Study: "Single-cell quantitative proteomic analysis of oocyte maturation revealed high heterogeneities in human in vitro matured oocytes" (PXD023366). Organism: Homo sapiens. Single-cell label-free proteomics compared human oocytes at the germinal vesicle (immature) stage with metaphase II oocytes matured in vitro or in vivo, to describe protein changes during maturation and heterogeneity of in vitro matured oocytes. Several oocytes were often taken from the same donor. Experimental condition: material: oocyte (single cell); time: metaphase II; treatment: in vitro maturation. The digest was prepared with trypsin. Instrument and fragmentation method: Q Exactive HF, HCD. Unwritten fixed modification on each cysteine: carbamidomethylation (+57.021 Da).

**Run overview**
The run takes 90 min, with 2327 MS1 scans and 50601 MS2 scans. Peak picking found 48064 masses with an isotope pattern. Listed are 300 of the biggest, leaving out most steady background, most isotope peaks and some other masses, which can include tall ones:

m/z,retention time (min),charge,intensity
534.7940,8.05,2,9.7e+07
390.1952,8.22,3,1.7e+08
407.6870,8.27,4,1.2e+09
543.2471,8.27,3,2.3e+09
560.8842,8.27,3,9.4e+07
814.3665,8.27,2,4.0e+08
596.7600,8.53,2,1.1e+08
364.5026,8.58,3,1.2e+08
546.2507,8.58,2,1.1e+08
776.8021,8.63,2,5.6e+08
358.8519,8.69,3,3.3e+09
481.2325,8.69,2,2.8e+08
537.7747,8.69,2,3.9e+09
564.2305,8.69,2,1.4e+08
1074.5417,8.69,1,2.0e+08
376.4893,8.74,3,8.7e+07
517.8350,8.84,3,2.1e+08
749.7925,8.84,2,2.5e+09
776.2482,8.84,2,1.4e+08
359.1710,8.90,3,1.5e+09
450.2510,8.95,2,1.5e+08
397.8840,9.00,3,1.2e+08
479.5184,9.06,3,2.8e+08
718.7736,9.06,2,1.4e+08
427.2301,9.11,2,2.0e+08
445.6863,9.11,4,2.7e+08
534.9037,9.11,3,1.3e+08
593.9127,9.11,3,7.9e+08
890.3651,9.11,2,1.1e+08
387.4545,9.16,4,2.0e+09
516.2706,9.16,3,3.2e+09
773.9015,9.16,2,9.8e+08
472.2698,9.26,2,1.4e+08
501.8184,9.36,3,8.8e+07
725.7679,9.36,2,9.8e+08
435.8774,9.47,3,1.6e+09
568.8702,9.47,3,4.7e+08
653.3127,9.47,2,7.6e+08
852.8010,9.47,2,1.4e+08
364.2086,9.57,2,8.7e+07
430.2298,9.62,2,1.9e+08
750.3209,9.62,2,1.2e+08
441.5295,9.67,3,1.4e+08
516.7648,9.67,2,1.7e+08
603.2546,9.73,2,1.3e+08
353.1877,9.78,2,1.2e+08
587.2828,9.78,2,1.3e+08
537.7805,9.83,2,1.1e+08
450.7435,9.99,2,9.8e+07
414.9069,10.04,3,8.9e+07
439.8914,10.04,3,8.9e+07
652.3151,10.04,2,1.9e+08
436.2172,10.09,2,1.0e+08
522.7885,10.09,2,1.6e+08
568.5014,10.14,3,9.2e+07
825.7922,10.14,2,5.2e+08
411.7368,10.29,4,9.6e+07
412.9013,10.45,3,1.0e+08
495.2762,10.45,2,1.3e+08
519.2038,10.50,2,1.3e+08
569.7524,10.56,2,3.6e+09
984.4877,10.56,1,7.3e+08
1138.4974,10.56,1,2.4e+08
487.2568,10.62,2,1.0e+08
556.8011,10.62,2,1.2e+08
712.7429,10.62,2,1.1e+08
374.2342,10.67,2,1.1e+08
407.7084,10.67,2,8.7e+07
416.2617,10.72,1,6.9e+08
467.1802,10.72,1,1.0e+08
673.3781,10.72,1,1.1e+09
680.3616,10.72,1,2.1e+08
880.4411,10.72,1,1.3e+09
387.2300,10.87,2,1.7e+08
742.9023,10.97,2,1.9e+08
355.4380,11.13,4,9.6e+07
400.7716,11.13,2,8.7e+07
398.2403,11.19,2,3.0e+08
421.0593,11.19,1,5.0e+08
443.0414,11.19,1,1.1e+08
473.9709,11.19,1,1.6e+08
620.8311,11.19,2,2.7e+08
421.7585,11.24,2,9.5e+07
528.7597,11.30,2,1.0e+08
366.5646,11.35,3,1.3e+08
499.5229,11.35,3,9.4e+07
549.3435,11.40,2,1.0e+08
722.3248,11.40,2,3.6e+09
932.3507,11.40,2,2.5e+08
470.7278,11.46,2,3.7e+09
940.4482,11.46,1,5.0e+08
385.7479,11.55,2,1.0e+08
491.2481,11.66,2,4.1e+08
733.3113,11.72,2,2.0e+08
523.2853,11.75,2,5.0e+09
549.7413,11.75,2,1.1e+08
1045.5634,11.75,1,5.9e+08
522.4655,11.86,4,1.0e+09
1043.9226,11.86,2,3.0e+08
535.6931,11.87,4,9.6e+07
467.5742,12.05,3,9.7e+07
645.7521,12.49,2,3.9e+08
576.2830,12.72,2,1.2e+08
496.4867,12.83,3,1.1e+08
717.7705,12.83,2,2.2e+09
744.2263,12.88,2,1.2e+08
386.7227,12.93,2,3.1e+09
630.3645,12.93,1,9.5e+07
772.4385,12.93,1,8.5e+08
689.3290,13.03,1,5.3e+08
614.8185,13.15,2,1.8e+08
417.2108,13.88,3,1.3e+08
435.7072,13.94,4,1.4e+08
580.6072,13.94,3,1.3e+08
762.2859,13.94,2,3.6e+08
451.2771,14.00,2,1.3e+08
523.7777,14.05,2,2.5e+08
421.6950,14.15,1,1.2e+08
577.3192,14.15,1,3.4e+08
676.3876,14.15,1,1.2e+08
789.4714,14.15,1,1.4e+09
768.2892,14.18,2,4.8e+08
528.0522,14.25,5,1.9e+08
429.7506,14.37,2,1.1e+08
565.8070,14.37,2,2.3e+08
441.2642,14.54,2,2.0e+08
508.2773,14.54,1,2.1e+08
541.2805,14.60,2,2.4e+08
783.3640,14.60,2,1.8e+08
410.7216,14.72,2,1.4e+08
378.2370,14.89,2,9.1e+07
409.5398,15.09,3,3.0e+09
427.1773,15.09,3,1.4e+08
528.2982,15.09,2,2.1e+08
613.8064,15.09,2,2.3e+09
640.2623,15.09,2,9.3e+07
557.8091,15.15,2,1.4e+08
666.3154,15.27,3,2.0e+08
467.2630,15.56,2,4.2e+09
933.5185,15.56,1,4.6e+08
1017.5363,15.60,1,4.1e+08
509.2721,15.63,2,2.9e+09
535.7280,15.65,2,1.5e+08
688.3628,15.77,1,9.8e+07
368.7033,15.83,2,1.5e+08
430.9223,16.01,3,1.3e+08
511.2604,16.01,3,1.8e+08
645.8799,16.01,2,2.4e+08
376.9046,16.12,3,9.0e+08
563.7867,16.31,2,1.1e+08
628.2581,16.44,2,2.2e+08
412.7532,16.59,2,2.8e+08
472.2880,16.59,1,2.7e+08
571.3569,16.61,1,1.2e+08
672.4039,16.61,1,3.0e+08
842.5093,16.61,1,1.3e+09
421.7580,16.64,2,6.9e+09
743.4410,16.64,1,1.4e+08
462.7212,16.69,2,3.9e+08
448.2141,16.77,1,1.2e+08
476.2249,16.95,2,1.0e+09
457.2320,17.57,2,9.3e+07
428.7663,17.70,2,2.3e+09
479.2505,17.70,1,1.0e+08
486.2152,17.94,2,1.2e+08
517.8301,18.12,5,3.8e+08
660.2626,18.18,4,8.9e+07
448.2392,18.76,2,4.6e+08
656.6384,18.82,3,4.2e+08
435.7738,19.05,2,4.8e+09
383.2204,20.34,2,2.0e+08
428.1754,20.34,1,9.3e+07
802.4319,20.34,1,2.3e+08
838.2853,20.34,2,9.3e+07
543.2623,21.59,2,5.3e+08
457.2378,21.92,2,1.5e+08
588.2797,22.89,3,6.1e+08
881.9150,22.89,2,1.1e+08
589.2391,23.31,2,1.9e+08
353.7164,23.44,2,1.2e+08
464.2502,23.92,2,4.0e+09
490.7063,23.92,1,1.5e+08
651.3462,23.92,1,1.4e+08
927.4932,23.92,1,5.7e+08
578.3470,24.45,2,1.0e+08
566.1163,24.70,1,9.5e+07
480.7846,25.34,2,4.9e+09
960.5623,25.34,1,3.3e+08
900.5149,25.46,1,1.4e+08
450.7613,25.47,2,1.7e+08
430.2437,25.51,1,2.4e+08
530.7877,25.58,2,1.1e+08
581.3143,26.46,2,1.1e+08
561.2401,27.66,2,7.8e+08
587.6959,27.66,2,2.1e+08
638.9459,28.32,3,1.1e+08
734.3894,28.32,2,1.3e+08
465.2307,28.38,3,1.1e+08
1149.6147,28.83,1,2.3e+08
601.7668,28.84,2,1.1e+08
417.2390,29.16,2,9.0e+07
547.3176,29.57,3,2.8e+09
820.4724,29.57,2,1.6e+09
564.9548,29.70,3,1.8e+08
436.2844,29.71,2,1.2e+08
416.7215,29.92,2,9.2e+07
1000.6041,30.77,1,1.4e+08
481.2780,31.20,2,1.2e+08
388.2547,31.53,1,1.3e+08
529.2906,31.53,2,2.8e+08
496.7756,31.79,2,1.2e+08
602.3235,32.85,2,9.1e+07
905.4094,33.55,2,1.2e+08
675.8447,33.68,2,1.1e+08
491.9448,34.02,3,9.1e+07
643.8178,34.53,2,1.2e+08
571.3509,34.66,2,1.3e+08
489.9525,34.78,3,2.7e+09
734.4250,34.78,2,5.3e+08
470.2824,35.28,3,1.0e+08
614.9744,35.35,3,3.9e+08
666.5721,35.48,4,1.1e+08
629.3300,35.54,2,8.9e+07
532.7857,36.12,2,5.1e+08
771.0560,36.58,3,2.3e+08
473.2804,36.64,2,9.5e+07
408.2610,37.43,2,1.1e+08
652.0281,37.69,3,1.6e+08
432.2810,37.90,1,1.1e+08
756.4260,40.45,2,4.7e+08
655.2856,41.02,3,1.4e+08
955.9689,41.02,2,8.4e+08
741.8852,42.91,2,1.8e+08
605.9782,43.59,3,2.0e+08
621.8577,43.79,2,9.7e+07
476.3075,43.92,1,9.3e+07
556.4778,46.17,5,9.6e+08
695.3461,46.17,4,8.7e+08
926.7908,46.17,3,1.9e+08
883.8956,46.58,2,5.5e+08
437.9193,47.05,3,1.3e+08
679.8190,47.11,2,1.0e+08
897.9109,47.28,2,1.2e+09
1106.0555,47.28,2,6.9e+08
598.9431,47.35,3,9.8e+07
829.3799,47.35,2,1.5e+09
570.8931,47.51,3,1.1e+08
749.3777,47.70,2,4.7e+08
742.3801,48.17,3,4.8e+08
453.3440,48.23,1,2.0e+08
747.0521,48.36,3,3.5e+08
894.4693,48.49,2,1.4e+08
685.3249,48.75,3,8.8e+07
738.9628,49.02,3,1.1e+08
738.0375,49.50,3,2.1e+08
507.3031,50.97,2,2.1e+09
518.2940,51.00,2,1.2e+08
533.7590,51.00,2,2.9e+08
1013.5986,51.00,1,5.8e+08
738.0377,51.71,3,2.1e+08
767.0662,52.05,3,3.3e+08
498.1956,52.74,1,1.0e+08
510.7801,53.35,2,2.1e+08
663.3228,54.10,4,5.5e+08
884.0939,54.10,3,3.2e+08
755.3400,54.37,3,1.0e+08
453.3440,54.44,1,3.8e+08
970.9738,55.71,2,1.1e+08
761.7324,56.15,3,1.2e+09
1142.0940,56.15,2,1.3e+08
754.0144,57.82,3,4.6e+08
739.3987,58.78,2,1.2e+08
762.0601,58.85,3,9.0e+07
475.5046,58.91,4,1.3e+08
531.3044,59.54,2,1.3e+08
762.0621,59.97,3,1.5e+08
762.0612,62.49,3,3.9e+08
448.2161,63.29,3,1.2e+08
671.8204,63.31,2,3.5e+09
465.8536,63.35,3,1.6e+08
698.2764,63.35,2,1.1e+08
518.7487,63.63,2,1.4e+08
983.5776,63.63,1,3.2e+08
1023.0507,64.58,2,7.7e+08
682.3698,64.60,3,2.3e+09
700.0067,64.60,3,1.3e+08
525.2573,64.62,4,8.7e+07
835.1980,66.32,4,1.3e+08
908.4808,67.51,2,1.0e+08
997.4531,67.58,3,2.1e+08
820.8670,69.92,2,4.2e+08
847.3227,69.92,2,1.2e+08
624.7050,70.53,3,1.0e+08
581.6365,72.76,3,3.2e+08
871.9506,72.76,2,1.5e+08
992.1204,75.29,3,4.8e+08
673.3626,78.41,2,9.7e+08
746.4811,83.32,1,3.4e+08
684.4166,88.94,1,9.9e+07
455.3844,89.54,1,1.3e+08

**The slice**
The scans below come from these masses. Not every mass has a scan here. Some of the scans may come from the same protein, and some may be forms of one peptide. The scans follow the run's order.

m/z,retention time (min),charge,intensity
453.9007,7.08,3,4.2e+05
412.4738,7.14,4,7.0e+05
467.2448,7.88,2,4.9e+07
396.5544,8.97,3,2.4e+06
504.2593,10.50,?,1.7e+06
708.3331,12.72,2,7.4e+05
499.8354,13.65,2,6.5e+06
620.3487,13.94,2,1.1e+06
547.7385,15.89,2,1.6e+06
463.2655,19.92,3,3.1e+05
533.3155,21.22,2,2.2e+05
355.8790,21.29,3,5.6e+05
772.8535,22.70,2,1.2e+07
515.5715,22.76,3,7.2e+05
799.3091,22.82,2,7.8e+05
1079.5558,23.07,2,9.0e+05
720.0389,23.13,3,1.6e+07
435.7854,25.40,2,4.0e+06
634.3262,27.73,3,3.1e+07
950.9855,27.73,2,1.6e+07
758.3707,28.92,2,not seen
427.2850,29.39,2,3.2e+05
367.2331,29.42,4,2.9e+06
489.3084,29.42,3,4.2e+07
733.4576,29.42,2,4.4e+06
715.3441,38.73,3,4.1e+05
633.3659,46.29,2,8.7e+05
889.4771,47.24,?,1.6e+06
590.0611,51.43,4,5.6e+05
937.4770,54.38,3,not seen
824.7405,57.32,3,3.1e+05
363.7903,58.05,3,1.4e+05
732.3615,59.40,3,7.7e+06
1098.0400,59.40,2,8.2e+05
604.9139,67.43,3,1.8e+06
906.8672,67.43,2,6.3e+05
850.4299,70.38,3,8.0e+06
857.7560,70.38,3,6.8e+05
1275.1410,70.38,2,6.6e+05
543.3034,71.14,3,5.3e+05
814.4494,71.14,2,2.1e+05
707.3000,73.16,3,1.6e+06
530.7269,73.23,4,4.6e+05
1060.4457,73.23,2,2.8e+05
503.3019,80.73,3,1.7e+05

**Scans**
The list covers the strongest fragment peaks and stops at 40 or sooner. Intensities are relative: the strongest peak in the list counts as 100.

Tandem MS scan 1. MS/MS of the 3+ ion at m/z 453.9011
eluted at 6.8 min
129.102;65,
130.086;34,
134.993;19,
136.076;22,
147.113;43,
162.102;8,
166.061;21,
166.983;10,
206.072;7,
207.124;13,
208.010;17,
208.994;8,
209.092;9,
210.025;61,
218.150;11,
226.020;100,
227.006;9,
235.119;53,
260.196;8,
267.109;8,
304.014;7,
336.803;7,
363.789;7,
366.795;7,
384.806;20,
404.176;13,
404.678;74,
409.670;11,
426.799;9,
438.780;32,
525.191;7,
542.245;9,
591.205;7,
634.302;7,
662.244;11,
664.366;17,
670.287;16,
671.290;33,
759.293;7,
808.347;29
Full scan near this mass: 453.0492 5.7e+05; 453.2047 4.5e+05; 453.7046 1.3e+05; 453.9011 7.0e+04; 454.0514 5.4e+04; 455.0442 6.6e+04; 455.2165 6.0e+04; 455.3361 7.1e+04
Top candidate: none found

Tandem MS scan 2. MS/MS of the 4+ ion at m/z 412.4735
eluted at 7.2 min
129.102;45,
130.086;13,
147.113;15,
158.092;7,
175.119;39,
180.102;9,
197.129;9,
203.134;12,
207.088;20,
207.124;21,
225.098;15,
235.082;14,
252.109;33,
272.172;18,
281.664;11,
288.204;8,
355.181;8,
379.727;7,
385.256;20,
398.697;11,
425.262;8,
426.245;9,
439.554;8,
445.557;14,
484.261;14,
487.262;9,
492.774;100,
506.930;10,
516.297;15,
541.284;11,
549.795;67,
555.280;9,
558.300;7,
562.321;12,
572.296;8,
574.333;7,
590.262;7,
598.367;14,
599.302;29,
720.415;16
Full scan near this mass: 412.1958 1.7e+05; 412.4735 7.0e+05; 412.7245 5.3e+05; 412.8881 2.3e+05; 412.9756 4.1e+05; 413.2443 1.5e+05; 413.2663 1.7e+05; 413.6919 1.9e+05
Top candidate: KALHSDRPPSASQPR
Reliability: near certain
Annotation: 492.77: b9-H2O++, 175.12: y1, 599.30: y11++, 272.17: y2, 445.56: y12+++, 506.93: y14+++, 487.26: y4, 572.30: b11-NH3++, 158.09: y1-NH3, 558.30: y5

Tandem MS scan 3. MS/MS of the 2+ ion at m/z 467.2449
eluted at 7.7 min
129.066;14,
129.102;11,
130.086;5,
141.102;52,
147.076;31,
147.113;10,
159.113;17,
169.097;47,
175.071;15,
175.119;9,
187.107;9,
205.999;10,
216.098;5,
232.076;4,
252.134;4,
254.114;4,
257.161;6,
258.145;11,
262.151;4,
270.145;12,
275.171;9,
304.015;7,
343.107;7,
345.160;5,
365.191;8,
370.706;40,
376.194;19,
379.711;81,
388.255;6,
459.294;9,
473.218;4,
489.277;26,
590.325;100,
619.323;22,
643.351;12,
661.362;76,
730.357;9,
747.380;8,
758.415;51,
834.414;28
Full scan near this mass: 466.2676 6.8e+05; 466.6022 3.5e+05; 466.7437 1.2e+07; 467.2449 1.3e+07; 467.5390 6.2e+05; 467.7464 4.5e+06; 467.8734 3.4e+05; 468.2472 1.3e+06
Top candidate: VSQCALQK
Reliability: near certain
Annotation: 169.10: b2-H2O, 834.41: y7, 619.32: y5, 159.11: a2, 258.15: y2-NH3, 129.10: y1-H2O, 147.11: y1, 459.29: y4, 187.11: b2, 730.36: y6-NH3, 275.17: y2, 747.38: y6, 257.16: y2-H2O, 388.26: y3, 345.16: internal CAL, 130.09: y1-NH3, 473.22: internal QCAL

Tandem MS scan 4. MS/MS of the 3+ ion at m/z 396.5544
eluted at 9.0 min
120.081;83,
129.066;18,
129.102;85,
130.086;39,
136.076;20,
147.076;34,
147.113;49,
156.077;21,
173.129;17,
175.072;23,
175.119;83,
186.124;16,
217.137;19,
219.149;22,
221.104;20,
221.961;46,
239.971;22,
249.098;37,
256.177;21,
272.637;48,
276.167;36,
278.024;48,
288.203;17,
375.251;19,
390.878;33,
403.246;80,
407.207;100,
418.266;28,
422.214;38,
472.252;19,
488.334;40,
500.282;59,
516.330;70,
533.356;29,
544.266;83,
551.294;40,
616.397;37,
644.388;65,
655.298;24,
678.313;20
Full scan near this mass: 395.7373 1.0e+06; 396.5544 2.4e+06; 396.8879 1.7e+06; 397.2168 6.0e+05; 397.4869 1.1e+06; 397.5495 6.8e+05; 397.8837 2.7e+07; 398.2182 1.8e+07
Top candidate: RVFLQHMTR
Reliability: near certain
Annotation: 407.21: y3, 544.27: y4, 120.08: b2-NH3++, 175.12: y1, 403.25: b3, 516.33: b4, 644.39: b5, 272.64: y4++, 488.33: a4, 616.40: a5, 276.17: y2, 390.88: parent-NH3+++, 655.30: y5-NH3, 256.18: b2, 375.25: a3

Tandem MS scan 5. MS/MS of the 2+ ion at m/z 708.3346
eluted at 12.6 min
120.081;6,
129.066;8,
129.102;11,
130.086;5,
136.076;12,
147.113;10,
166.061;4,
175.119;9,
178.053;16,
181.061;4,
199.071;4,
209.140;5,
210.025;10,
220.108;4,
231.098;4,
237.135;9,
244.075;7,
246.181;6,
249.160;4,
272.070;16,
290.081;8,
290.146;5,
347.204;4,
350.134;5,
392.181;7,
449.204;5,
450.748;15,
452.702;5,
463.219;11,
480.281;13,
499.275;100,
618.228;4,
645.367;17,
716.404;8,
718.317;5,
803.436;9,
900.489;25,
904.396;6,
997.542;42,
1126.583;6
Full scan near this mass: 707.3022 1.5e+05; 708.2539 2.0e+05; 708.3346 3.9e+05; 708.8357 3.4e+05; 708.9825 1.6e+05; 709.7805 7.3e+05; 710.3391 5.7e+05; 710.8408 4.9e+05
Top candidate: ECEPPSAGAAVTAR
Reliability: near certain
Annotation: 499.28: y11++, 997.54: y11, 900.49: y10, 645.37: y7, 272.07: b2-H2O, 450.75: y10++, 175.12: y1, 803.44: y9, 716.40: y8, 129.07: internal AG, 290.08: b2, 1126.58: y12, 347.20: y3

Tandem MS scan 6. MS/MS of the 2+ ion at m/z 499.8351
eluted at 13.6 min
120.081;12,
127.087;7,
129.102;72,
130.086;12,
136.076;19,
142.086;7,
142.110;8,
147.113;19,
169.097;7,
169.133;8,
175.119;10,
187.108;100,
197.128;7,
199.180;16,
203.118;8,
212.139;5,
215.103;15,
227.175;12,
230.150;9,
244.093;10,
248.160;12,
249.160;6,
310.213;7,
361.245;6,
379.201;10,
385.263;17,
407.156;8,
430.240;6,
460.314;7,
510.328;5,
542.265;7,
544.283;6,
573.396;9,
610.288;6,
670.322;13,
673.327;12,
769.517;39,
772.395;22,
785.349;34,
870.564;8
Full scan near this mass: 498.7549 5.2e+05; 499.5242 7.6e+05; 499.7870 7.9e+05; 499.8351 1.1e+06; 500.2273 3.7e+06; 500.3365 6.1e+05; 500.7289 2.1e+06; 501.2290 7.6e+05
Top candidate: KTPVIVTLK
Reliability: near certain
Annotation: 129.10: y1-H2O, 769.52: y7, 147.11: y1, 385.26: y7++, 130.09: y1-NH3, 230.15: b2, 573.40: y5, 870.56: y8, 310.21: internal PVI, 460.31: y4, 361.25: y3, 212.14: b2-H2O, 510.33: internal PVIVT

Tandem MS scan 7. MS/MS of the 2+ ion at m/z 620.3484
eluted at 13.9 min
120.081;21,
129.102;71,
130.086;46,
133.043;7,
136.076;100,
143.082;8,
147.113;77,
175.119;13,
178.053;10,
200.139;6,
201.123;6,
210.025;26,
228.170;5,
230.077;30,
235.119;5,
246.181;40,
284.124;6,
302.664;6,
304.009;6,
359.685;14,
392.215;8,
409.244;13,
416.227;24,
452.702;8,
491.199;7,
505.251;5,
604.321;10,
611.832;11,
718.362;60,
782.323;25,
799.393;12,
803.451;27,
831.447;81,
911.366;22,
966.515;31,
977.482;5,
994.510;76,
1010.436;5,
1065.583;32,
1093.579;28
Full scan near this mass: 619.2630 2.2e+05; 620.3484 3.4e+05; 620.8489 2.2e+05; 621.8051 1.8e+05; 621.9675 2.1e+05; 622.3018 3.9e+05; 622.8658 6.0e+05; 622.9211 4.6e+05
Top candidate: RYQGVNLYVK
Reliability: near certain
Annotation: 136.08: imm. Y, 831.45: b7, 147.11: y1, 994.51: b8, 129.10: y1-H2O, 718.36: b6, 130.09: y1-NH3, 246.18: y2, 1065.58: a9, 966.52: a8, 1093.58: b9, 803.45: a7, 416.23: b7++, 359.69: b6++, 409.24: y3, 611.83: parent-NH3++, 604.32: b5, 392.22: y3-NH3, 302.66: b5++, 505.25: b4, 977.48: b8-NH3, 228.17: y2-H2O

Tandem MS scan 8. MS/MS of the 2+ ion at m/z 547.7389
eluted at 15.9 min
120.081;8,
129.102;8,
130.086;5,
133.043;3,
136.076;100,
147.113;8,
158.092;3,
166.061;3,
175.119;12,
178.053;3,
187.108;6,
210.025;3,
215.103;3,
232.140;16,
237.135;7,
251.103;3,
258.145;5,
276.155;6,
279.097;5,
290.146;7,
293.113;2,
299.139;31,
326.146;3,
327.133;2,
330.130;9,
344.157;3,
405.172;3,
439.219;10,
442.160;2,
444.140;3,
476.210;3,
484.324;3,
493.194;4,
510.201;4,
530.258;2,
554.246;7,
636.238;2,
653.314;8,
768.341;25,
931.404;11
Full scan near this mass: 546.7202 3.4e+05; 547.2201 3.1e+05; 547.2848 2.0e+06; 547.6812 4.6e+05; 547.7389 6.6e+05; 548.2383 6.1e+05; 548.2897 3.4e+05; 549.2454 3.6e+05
Top candidate: YYDVDYEK
Reliability: near certain
Annotation: 136.08: imm. Y, 299.14: a2, 768.34: y6, 931.40: y7, 439.22: y3, 330.13: internal DVD, 129.10: y1-H2O, 653.31: y5, 147.11: y1, 554.25: y4, 187.11: internal DV-CO, 276.16: y2, 258.15: y2-H2O, 130.09: y1-NH3, 279.10: internal YD, 493.19: internal YDVD, 251.10: internal YD-CO, 215.10: internal DV, 327.13: b2, 442.16: b3, 293.11: internal YE

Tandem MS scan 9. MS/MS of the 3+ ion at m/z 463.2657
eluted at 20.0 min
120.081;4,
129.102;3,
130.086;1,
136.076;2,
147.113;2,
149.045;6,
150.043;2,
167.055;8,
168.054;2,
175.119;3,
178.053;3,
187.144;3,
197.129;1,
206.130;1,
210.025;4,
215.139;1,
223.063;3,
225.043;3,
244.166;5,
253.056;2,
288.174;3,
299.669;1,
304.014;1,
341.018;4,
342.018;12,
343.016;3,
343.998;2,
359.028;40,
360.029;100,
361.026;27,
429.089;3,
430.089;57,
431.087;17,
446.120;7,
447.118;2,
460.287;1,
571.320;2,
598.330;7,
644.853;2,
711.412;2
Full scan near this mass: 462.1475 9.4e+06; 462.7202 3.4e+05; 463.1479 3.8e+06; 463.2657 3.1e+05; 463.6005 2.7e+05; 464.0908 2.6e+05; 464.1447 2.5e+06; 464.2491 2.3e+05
Top candidate: RSDVLLEPFRR
Reliability: very likely
Annotation: 598.33: b10-H2O++, 120.08: imm. F, 288.17: y4++, 175.12: y1, 571.32: b5

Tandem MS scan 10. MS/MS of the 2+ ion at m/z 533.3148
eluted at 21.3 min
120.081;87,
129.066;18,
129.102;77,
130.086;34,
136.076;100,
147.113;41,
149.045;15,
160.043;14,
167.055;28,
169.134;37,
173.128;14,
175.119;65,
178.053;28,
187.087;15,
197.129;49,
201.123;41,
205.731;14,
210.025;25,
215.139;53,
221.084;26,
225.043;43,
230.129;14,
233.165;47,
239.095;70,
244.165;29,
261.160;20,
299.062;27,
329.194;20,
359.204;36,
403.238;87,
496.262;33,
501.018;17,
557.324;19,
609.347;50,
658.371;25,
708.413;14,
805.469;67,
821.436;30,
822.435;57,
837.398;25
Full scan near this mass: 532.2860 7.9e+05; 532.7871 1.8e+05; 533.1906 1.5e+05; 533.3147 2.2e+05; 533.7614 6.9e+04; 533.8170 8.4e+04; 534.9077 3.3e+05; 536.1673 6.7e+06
Top candidate: LFPVLHPSR
Reliability: near certain
Annotation: 403.24: y7++, 120.08: imm. F, 805.47: y7, 175.12: y1, 609.35: y5, 233.17: a2, 359.20: y3, 496.26: y4, 261.16: b2, 708.41: y6

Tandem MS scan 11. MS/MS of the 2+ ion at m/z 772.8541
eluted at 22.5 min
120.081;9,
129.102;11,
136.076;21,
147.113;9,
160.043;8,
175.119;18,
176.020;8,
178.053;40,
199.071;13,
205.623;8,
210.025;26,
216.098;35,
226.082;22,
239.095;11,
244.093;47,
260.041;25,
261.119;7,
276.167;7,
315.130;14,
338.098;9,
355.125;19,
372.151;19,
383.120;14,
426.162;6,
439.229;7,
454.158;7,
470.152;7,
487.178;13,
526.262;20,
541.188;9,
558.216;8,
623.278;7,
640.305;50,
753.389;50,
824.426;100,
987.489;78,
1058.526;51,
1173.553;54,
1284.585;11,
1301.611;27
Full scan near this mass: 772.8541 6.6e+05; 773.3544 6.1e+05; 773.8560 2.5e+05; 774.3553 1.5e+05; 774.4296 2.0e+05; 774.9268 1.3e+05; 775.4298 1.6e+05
Top candidate: NEQDAYAINSYTR
Reliability: near certain
Annotation: 824.43: y7, 987.49: y8, 1173.55: y10, 1058.53: y9, 753.39: y6, 640.31: y5, 244.09: b2, 216.10: a2, 1301.61: y11, 226.08: b2-H2O, 136.08: imm. Y, 526.26: y4, 355.13: b3-NH3, 372.15: b3, 175.12: y1, 315.13: internal QDA, 487.18: b4, 1284.59: y11-NH3, 541.19: b5-NH3, 558.22: b5, 470.15: b4-NH3, 276.17: y2, 623.28: y5-NH3, 439.23: y3

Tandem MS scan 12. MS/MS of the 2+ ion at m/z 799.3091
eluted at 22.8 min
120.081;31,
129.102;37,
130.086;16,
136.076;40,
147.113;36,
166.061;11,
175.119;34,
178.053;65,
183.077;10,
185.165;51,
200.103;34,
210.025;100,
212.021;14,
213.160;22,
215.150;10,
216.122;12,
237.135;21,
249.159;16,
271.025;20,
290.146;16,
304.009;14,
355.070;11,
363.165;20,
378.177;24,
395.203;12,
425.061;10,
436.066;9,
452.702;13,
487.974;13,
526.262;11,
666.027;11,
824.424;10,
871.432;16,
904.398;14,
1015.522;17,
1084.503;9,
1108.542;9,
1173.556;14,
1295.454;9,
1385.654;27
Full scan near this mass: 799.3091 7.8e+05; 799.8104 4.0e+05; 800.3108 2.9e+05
Top candidate: NEQDAYAINSYTR plus an iron(III) ion in place of three protons (+52.911 Da), site not determined
Reliability: toss-up
Annotation: 136.08: imm. Y, 175.12: y1, 1173.56: y10, 526.26: y4, 824.42: y7, 425.06: b3

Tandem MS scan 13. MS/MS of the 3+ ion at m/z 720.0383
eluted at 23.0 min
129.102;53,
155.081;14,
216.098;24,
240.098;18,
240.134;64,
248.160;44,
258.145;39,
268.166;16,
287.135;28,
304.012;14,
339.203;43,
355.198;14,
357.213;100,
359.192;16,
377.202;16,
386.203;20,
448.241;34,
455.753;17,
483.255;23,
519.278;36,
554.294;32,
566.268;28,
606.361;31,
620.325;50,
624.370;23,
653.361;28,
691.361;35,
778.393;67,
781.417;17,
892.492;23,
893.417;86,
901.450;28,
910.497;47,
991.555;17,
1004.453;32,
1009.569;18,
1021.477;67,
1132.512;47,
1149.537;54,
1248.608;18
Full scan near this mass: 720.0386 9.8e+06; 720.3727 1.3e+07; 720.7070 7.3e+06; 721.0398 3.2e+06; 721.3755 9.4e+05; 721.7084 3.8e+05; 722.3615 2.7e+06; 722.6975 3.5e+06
Top candidate: EKVPGISQAVQQDSATAAETK
Reliability: near certain
Annotation: 357.21: b3, 893.42: y9, 1021.48: y10, 778.39: y8, 240.13: b2-H2O, 1149.54: y11, 129.10: y1-H2O, 620.33: y6, 1132.51: y11-NH3, 910.50: b9, 248.16: y2, 339.20: b3-H2O, 258.15: b2, 519.28: y5, 691.36: y7, 448.24: y4, 554.29: internal PGISQA, 1004.45: y10-NH3, 606.36: b6-H2O, 287.14: internal SQA, 566.27: y11-H2O++, 901.45: y18++, 216.10: internal SQ, 892.49: b9-H2O, 483.26: internal PGISQ, 624.37: b6, 386.20: internal GISQ, 1248.61: y12, 1009.57: b10, 455.75: b9++, 991.56: b10-H2O, 359.19: y3-H2O, 377.20: y3, 268.17: internal PGI, 355.20: internal PGIS, 155.08: internal PG

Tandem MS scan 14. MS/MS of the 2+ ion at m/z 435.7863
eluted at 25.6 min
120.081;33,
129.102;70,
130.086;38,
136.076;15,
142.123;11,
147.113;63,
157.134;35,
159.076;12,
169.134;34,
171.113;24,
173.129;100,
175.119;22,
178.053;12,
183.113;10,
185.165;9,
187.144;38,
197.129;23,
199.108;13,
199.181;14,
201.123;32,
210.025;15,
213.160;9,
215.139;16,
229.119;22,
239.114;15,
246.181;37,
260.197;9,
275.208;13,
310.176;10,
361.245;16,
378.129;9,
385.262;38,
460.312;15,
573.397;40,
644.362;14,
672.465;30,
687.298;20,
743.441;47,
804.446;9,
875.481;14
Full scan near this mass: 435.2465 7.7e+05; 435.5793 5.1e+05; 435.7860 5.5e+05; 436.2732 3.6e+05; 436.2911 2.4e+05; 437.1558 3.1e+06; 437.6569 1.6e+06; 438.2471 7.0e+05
Against scan 6, the neutral mass is about 128.10 Da lighter. Recurring here: that scan's y1, y3, y4, y5 and y7++.
Top candidate: TPVIVTLK
Reliability: near certain
Annotation: 129.10: y1-H2O, 147.11: y1, 573.40: y5, 130.09: y1-NH3, 385.26: y7++, 672.47: y6, 171.11: a2, 361.25: y3, 460.31: y4, 199.11: b2, 260.20: y2

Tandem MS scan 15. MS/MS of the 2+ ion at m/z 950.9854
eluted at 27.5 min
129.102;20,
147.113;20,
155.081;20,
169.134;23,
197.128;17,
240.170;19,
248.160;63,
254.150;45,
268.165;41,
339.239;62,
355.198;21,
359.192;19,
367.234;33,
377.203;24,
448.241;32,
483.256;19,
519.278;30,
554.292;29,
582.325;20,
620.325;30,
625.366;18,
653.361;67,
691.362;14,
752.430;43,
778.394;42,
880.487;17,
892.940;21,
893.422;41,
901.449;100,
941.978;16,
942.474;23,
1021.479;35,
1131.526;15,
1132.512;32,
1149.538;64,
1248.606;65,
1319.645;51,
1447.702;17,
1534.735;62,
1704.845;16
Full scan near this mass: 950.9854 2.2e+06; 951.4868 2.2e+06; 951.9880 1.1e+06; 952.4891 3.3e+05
Relative to scan 13, the neutral mass is about 257.14 Da lighter. The peaks in common include scan 13's y6, y7, y8, y9, y10, y11, y12 and y18++. Shifted by that mass: scan 13's b6 to 367.23 (b4 here), b9 to 653.36 (b7 here), b10 to 752.43 (b8 here).
Top candidate: VPGISQAVQQDSATAAETK
Reliability: near certain
Annotation: 901.45: y18++, 653.36: b7, 1248.61: y12, 1149.54: y11, 248.16: y2, 339.24: a4, 1534.74: y15, 1319.65: y13, 254.15: b3, 752.43: b8, 778.39: y8, 893.42: y9, 268.17: internal PGI, 1021.48: y10, 367.23: b4, 1132.51: y11-NH3, 448.24: y4, 519.28: y5, 620.33: y6, 554.29: internal PGISQA, 377.20: y3, 942.47: parent-NH3++, 169.13: a2, 355.20: internal PGIS, 892.94: y18-NH3++, 155.08: internal PG, 582.33: b6, 147.11: y1, 129.10: y1-H2O, 483.26: internal PGISQ, 359.19: y3-H2O, 625.37: a7, 880.49: b9, 1447.70: y14, 197.13: b2, 1704.85: y17, 941.98: parent-H2O++, 1131.53: y11-H2O, 691.36: y7

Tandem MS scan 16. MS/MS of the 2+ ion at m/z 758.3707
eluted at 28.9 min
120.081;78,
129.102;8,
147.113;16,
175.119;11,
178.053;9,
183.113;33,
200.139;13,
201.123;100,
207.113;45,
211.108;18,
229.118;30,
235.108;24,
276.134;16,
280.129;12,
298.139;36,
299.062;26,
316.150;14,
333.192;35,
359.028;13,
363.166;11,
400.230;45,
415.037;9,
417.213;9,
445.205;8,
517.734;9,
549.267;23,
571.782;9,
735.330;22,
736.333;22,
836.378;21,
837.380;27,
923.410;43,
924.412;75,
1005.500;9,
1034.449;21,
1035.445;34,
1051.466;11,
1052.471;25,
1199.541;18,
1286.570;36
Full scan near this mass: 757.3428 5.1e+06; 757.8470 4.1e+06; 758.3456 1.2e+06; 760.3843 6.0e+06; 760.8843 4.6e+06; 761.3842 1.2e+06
Top candidate: FPEHELTFDPQR
Reliability: very likely
Annotation: 120.08: imm. F, 400.23: y3, 836.38: b7-H2O, 175.12: y1, 1005.50: y8, 571.78: y9++
Probable co-eluting peptide: EVSFQSTGESEWK/2 at m/z 757.35, with 147.11: y1, 229.12: b2, 316.15: b3, 333.19: y2, 549.27: y4, 735.33: y6, 923.41: y8, 1051.47: y9

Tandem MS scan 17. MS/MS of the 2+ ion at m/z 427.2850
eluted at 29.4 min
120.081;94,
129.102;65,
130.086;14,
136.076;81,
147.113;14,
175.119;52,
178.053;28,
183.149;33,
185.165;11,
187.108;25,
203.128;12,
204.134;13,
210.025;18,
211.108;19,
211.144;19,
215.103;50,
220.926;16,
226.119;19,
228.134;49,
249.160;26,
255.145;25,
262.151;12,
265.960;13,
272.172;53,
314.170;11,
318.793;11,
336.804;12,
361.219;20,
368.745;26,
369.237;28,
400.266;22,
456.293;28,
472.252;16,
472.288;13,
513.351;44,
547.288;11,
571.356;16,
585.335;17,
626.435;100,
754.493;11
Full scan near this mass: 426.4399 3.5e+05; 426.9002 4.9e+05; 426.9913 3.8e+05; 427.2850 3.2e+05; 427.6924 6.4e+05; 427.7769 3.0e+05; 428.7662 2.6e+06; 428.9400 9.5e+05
Top candidate: VQLLKPR
Reliability: near certain
Annotation: 626.44: y5, 272.17: y2, 175.12: y1, 228.13: b2, 513.35: y4, 369.24: y6-NH3++, 255.15: y2-NH3, 400.27: y3, 211.11: b2-NH3, 754.49: y6

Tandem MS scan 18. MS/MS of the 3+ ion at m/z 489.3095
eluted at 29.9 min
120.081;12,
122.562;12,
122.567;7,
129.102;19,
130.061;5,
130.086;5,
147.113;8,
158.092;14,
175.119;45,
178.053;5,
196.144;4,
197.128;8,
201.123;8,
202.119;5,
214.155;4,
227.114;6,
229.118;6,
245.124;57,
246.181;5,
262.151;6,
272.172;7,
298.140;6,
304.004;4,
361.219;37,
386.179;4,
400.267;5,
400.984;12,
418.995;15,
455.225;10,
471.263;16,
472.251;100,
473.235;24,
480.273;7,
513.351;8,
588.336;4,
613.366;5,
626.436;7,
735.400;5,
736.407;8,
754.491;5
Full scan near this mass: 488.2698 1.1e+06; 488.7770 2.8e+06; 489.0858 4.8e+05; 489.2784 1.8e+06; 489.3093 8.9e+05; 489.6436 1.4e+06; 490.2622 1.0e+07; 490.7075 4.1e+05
Against scan 17, the neutral mass is about 612.35 Da heavier. The peaks in common include that scan's y1, y2, y3, y4, y5 and y6.
Top candidate: KLLEEVQLLKPR
Reliability: near certain
Annotation: 175.12: y1, 158.09: y1-NH3, 513.35: y4, 626.44: y5, 272.17: y2, 400.27: y3, 754.49: y6

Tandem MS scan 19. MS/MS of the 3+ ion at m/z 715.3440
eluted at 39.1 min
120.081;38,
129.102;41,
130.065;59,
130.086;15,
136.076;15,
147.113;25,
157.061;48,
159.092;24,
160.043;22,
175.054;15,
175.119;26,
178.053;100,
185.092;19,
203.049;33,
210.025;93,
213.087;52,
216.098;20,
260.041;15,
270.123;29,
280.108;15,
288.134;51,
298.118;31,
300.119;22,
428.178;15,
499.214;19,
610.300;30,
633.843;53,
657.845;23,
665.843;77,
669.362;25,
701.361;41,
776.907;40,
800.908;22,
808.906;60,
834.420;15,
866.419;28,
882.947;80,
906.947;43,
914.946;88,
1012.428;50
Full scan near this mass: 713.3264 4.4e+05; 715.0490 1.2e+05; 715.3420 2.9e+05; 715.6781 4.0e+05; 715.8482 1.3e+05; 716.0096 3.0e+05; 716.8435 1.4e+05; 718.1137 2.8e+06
Top candidate: EWPDSQAPVTEIM[+15.9949]SRPER
Reliability: very likely
Annotation: 914.95: y16++, 882.95: y16-CH4SO++, 665.84: y11++, 808.91: y14++, 633.84: y11-CH4SO++, 288.13: a2, 701.36: y12++, 776.91: y14-CH4SO++, 298.12: b2-H2O, 610.30: y16+++, 866.42: y15++, 175.12: y1, 669.36: y12-CH4SO++, 159.09: imm. W, 300.12: internal PDS, 499.21: internal PDSQA, 428.18: internal PDSQ, 834.42: y15-CH4SO++

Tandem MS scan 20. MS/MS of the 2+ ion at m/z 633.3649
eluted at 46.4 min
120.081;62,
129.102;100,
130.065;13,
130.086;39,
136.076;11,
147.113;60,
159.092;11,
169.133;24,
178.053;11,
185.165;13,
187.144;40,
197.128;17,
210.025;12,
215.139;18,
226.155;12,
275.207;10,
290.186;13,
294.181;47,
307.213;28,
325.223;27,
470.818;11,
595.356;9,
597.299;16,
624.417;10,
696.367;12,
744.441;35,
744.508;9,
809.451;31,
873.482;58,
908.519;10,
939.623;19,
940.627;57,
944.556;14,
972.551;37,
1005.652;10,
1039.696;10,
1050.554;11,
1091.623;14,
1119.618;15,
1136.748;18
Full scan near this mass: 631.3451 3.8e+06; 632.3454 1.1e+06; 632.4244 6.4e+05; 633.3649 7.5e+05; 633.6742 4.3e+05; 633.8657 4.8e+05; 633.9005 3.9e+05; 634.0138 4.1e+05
Top candidate: RIIFVDEVFK
Reliability: likely
Annotation: 129.10: y1-H2O, 120.08: imm. F, 147.11: y1, 873.48: b7, 294.18: y2, 130.09: y1-NH3, 972.55: b8, 744.44: b6, 1119.62: b9, 944.56: a8, 1091.62: y9-H2O

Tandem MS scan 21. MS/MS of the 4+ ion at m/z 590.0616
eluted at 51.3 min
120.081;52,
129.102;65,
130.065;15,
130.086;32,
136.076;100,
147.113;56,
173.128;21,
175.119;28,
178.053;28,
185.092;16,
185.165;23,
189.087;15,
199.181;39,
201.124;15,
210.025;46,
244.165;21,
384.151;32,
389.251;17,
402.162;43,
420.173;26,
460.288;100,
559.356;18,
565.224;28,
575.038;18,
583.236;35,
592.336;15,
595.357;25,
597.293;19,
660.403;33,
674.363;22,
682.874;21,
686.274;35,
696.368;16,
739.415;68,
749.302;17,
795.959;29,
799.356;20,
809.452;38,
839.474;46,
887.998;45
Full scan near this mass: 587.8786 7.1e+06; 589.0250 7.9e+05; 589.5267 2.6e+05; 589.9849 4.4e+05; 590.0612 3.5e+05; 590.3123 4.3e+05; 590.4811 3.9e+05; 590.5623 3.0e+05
Top candidate: unknown

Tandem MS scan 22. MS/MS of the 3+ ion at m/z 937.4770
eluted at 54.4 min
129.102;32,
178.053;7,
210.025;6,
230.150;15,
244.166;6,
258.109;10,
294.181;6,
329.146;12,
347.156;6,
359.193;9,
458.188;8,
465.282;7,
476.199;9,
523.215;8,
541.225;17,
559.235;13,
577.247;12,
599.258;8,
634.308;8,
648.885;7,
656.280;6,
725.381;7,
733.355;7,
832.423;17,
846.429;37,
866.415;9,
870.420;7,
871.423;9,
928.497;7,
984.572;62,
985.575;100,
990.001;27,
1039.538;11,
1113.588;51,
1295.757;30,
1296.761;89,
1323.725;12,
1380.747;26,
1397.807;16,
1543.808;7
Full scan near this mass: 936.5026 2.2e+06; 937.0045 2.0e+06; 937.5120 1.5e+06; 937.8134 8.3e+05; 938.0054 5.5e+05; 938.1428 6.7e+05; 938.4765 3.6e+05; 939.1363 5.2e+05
Top candidate: TKECTIVPSNHYGPIPGIPVGTMWR
Reliability: very likely
Annotation: 1113.59: y10, 846.43: y7, 990.00: y18++, 1380.75: y13, 832.42: b7, 230.15: b2, 1323.73: y12, 1039.54: y19++, 359.19: b3, 476.20: internal GTMW, 634.31: b11++, 599.26: internal PSNHY, 1543.81: y14, 733.36: b6, 656.28: internal PSNHYG

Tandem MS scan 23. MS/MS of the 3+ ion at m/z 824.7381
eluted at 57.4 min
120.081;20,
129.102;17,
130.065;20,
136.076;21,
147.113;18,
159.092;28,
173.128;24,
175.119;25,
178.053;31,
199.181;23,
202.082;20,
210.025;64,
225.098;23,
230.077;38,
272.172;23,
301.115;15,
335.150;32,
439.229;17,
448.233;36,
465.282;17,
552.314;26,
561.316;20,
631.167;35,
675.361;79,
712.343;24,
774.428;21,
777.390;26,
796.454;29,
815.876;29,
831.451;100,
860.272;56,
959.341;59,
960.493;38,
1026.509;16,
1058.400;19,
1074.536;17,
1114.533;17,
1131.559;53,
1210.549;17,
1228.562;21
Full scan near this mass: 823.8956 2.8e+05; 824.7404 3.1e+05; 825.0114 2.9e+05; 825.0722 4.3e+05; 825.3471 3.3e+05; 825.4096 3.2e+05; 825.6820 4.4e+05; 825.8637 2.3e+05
Top candidate: SLTHLCLSNN[+0.9840]SLGNEGVNLLCR
Reliability: very likely
Competing matches: SLTHLCLSN[+0.9840]NSLGNEGVNLLCR (long shot)
Annotation (best match): 831.45: y7, 675.36: y5, 1131.56: y10, 960.49: y8, 230.08: internal NN[+0.9840], 448.23: y3, 335.15: y2, 815.88: y15-NH3++, 552.31: b5, 175.12: y1, 712.34: b6, 173.13: a2, 1228.56: b11, 774.43: y6, 561.32: y4, 202.08: internal SN, 1074.54: y9, 465.28: internal LTHL, 439.23: b4, 1114.53: y10-NH3, 1210.55: b11-H2O, 1026.51: b9, 301.12: internal GNE

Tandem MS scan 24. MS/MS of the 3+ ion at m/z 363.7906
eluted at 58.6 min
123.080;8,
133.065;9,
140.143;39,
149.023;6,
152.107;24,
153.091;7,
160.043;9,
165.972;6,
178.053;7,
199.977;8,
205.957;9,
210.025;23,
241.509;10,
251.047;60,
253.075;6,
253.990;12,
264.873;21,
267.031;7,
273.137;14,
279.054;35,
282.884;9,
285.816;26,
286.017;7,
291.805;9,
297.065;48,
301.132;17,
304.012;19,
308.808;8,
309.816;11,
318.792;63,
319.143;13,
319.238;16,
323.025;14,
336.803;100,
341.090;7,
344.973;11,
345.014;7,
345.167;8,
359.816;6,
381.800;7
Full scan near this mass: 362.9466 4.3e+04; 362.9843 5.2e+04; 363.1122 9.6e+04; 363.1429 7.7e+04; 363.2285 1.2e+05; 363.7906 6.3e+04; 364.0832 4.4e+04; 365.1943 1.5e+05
Top candidate: unassigned

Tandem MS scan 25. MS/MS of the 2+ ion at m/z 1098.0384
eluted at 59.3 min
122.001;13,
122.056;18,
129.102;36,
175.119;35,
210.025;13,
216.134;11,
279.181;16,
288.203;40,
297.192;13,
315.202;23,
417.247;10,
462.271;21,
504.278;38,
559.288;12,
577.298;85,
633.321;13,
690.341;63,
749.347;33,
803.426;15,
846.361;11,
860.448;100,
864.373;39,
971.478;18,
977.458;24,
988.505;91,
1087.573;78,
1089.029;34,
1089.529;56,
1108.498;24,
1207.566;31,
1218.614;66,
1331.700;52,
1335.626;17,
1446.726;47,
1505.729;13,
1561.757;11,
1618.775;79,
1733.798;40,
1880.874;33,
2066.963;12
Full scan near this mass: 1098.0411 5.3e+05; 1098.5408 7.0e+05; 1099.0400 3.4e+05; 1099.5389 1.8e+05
Top candidate: KSVFDGDDLMVQGLGESELR
Reliability: near certain
Annotation: 860.45: y8, 988.51: y9, 577.30: b5, 1618.78: y15, 1087.57: y10, 1218.61: y11, 690.34: y6, 1089.53: parent-NH3++, 1331.70: y12, 1446.73: y13, 1733.80: y16, 288.20: y2, 864.37: b8, 504.28: y4, 175.12: y1, 1089.03: parent-H2O++, 1880.87: y17, 749.35: b7, 1207.57: b11, 1108.50: b10, 977.46: b9, 315.20: b3, 462.27: b4, 971.48: y9-NH3, 1335.63: b12, 803.43: y7, 633.32: y5, 1505.73: b14, 297.19: b3-H2O, 2066.96: y19, 559.29: b5-H2O, 846.36: b8-H2O, 1561.76: y14, 216.13: b2, 417.25: y3

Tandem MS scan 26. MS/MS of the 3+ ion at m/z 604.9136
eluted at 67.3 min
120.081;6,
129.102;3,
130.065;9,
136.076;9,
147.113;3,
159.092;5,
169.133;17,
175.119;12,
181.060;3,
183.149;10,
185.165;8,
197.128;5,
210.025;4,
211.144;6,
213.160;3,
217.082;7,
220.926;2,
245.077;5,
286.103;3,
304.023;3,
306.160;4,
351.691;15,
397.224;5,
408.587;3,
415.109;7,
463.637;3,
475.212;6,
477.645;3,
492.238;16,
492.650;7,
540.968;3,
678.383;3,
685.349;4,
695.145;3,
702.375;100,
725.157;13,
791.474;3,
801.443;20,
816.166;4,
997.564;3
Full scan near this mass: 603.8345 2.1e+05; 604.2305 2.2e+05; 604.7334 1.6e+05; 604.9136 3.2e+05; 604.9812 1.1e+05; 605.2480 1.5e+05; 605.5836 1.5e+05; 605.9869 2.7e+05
Top candidate: DESAEACPVVPLWMR with an iron(III) ion in place of three protons (+52.911 Da); the site is not settled
Reliability: very likely
Annotation: 702.38: y5, 801.44: y6, 169.13: internal PV-CO, 492.24: y3, 351.69: y5++, 175.12: y1, 183.15: internal PL-CO, 217.08: a2, 211.14: internal PL, 475.21: y3-NH3, 197.13: internal PV, 245.08: b2, 397.22: internal PLW, 159.09: imm. W, 816.17: b7, 685.35: y5-NH3, 306.16: y2, 997.56: y8

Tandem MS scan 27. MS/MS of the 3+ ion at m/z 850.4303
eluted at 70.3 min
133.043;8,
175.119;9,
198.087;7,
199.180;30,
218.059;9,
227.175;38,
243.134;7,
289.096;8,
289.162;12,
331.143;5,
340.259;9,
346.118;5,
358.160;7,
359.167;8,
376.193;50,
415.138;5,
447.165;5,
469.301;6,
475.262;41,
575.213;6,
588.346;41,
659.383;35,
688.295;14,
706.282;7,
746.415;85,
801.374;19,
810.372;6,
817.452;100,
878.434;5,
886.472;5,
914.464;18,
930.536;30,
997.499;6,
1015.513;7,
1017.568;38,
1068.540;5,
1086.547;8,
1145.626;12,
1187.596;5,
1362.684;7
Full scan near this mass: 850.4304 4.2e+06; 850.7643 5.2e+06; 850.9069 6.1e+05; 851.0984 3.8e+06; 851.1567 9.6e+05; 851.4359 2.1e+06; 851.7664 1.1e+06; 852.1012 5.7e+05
Top candidate: LILEDCGITATGCQSLASALVSNR
Reliability: near certain
Annotation: 817.45: y8, 746.42: y7, 376.19: y3, 588.35: y5, 475.26: y4, 1017.57: y10, 227.18: b2, 659.38: y6, 930.54: y9, 199.18: a2, 801.37: b7, 914.46: b8, 1145.63: y11, 289.16: y2, 175.12: y1, 340.26: b3, 218.06: internal CG, 289.10: internal CQ, 133.04: imm. C(cam), 359.17: y3-NH3, 1086.55: b10, 1015.51: b9, 358.16: internal LED, 243.13: internal LE, 1362.68: y13, 469.30: b4, 997.50: b9-H2O, 346.12: internal GCQ, 447.17: internal TGCQ, 1187.60: b11, 886.47: a8, 331.14: internal CGI, 1068.54: b10-H2O

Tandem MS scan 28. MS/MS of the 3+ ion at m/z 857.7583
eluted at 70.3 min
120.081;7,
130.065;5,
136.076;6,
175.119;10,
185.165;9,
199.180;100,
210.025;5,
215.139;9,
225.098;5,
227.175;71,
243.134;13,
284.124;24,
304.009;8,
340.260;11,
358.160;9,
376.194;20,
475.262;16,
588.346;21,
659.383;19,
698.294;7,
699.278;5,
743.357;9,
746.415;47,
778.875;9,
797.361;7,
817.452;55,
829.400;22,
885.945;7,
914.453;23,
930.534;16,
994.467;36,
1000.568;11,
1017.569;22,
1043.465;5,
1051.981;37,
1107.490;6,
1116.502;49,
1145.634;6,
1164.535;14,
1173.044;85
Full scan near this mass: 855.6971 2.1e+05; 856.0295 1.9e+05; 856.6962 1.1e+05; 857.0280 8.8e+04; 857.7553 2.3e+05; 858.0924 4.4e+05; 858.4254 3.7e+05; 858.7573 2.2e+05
Top candidate: unassigned

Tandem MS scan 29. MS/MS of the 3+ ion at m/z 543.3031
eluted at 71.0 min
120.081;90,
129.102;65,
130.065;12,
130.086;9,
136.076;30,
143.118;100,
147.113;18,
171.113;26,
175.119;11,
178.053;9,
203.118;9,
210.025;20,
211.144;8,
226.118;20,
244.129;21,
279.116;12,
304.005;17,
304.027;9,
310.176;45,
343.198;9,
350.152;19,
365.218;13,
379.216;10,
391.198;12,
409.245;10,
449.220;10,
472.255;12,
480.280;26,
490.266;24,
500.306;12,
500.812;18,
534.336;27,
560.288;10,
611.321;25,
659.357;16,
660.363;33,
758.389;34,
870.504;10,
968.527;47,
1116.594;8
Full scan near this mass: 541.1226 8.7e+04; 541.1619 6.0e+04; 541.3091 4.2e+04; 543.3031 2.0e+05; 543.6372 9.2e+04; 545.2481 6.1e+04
Top candidate: GLVDKFPLFMAVYK
Reliability: near certain
Annotation: 143.12: a2, 120.08: imm. F, 129.10: y1-H2O, 968.53: y8, 310.18: y2, 758.39: y6, 136.08: imm. Y, 171.11: b2, 480.28: y4, 611.32: y5, 490.27: internal VDKF, 244.13: internal DK, 350.15: internal FMA, 147.11: y1, 659.36: internal PLFMAV, 279.12: internal FM, 391.20: internal DKF, 409.25: y3, 379.22: b7++, 870.50: b8, 449.22: internal FMAV, 560.29: internal PLFMA, 343.20: internal VDK, 130.09: y1-NH3, 211.14: internal PL

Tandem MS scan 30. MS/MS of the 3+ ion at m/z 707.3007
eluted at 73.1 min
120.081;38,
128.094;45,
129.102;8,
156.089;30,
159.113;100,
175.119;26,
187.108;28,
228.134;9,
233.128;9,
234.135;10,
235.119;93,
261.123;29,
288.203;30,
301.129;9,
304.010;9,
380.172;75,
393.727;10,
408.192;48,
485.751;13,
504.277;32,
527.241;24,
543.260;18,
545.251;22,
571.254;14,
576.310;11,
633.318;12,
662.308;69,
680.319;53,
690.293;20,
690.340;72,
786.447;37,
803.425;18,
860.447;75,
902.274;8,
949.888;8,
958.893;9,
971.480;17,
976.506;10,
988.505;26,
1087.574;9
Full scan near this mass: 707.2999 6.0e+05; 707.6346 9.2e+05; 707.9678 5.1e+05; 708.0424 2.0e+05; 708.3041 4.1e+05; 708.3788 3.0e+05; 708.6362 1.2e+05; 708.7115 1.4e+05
Against scan 25, this peptide measures about 75.18 Da lighter. Shared peaks include scan 25's y2, y4, y5, y6, y7, y8, y9 and y10. Shifted by that mass: that scan's b9 to 902.27 (b8 here).
Top candidate: SVFDGDDLMVQGLGESELR, carrying an iron(III) ion in place of three protons (+52.911 Da) at an undetermined site
Reliability: very likely
Annotation: 159.11: a2, 860.45: y8, 690.34: y6, 120.08: imm. F, 504.28: y4, 288.20: y2, 187.11: b2, 988.51: y9, 175.12: y1, 803.43: y7, 971.48: y9-NH3, 485.75: y9-H2O++, 633.32: y5, 228.13: internal VQ, 1087.57: y10, 902.27: b8

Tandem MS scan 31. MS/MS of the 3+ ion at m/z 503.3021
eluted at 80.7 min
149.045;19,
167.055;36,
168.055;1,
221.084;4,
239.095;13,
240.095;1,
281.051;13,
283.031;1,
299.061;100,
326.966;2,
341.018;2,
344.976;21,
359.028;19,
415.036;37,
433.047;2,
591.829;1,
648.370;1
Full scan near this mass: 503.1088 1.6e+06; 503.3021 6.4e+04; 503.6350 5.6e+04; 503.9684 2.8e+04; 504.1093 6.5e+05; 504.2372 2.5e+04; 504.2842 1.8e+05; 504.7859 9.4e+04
Top candidate: VLLPESFLIVTVR with a sodium ion in place of a proton (+21.982 Da); the site is not settled
Reliability: toss-up
Annotation: 591.83: y10++, 648.37: y11++

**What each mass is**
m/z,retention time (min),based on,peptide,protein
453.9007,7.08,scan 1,no label,-
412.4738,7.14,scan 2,KALHSDRPPSASQPR,VWA5A
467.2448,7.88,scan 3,VSQCALQK,NLRP5
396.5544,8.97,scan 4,RVFLQHMTR,ERMP1
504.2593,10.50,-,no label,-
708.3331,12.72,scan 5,ECEPPSAGAAVTAR,LNPK
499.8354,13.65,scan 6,KTPVIVTLK,HYOU1
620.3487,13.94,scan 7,RYQGVNLYVK,PABPC1L (or a close relative)
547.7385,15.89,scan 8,YYDVDYEK,PDIA3
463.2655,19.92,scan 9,RSDVLLEPFRR,AMACR
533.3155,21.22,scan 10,LFPVLHPSR,FCSK
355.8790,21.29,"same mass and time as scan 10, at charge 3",LFPVLHPSR,FCSK
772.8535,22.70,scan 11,NEQDAYAINSYTR,ACAT1
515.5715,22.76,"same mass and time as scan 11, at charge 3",NEQDAYAINSYTR,ACAT1
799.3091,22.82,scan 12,NEQDAYAINSYTR + an iron(III) ion in place of three protons (+52.911 Da) (site open) (only a guess),"ACAT1, if the peptide is right"
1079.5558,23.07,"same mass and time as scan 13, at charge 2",EKVPGISQAVQQDSATAAETK,NLRP5
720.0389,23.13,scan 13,EKVPGISQAVQQDSATAAETK,NLRP5
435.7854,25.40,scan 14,TPVIVTLK,HYOU1
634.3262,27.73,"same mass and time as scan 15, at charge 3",VPGISQAVQQDSATAAETK,NLRP5
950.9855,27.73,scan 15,VPGISQAVQQDSATAAETK,NLRP5
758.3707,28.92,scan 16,FPEHELTFDPQR,HYOU1
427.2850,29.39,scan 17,VQLLKPR,NLRP5
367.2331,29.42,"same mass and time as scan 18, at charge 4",KLLEEVQLLKPR,NLRP5
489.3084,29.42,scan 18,KLLEEVQLLKPR,NLRP5
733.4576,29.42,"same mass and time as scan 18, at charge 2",KLLEEVQLLKPR,NLRP5
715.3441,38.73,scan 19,EWPDSQAPVTEIM[+15.9949]SRPER,NLRP5
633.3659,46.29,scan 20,RIIFVDEVFK (uncertain),"UHRF1, if the peptide is right"
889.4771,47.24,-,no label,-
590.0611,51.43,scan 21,no label,-
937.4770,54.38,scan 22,TKECTIVPSNHYGPIPGIPVGTMWR,UHRF1
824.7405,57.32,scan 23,SLTHLCLSNN[+0.9840]SLGNEGVNLLCR (site uncertain),NLRP5
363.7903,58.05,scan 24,no label,-
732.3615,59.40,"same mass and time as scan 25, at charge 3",KSVFDGDDLMVQGLGESELR,NLRP5
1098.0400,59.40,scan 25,KSVFDGDDLMVQGLGESELR,NLRP5
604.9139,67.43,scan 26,"DESAEACPVVPLWMR plus an iron(III) ion in place of three protons (+52.911 Da), site not determined",NLRP5
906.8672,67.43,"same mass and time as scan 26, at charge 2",DESAEACPVVPLWMR + an iron(III) ion in place of three protons (+52.911 Da) (site open),NLRP5
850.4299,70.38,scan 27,LILEDCGITATGCQSLASALVSNR,NLRP5
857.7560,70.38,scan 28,no label,-
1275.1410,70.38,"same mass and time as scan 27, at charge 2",LILEDCGITATGCQSLASALVSNR,NLRP5
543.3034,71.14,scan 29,GLVDKFPLFMAVYK,GPD1
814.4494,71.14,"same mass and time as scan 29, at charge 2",GLVDKFPLFMAVYK,GPD1
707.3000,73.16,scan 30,"SVFDGDDLMVQGLGESELR plus an iron(III) ion in place of three protons (+52.911 Da), site not determined",NLRP5
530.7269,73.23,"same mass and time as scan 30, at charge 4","SVFDGDDLMVQGLGESELR and an iron(III) ion in place of three protons (+52.911 Da), position not fixed by the fragments",NLRP5
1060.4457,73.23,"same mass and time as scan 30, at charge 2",SVFDGDDLMVQGLGESELR with an iron(III) ion in place of three protons (+52.911 Da); the site is not settled,NLRP5
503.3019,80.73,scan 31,VLLPESFLIVTVR with a sodium ion in place of a proton (+21.982 Da) (unlocalised) (only a guess),"NLRP5, if the peptide is right"

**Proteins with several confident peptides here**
- Scans 3, 13, 15, 17, 18, 19, 23, 25, 26, 27 and 30: 11 peptides of NACHT, LRR and PYD domains-containing protein 5 (NLRP5, P59047). These scans cover residues 166-186, 339-356, 543-562, 747-761, 920-973 and 1169-1180 of its 1200 residues. Scan 31 may belong here too.
- Scans 6, 14 and 16: 3 peptides of Hypoxia up-regulated protein 1 (HYOU1, Q9Y4L1). These scans cover residues 67-75 and 120-131 of its 999 residues.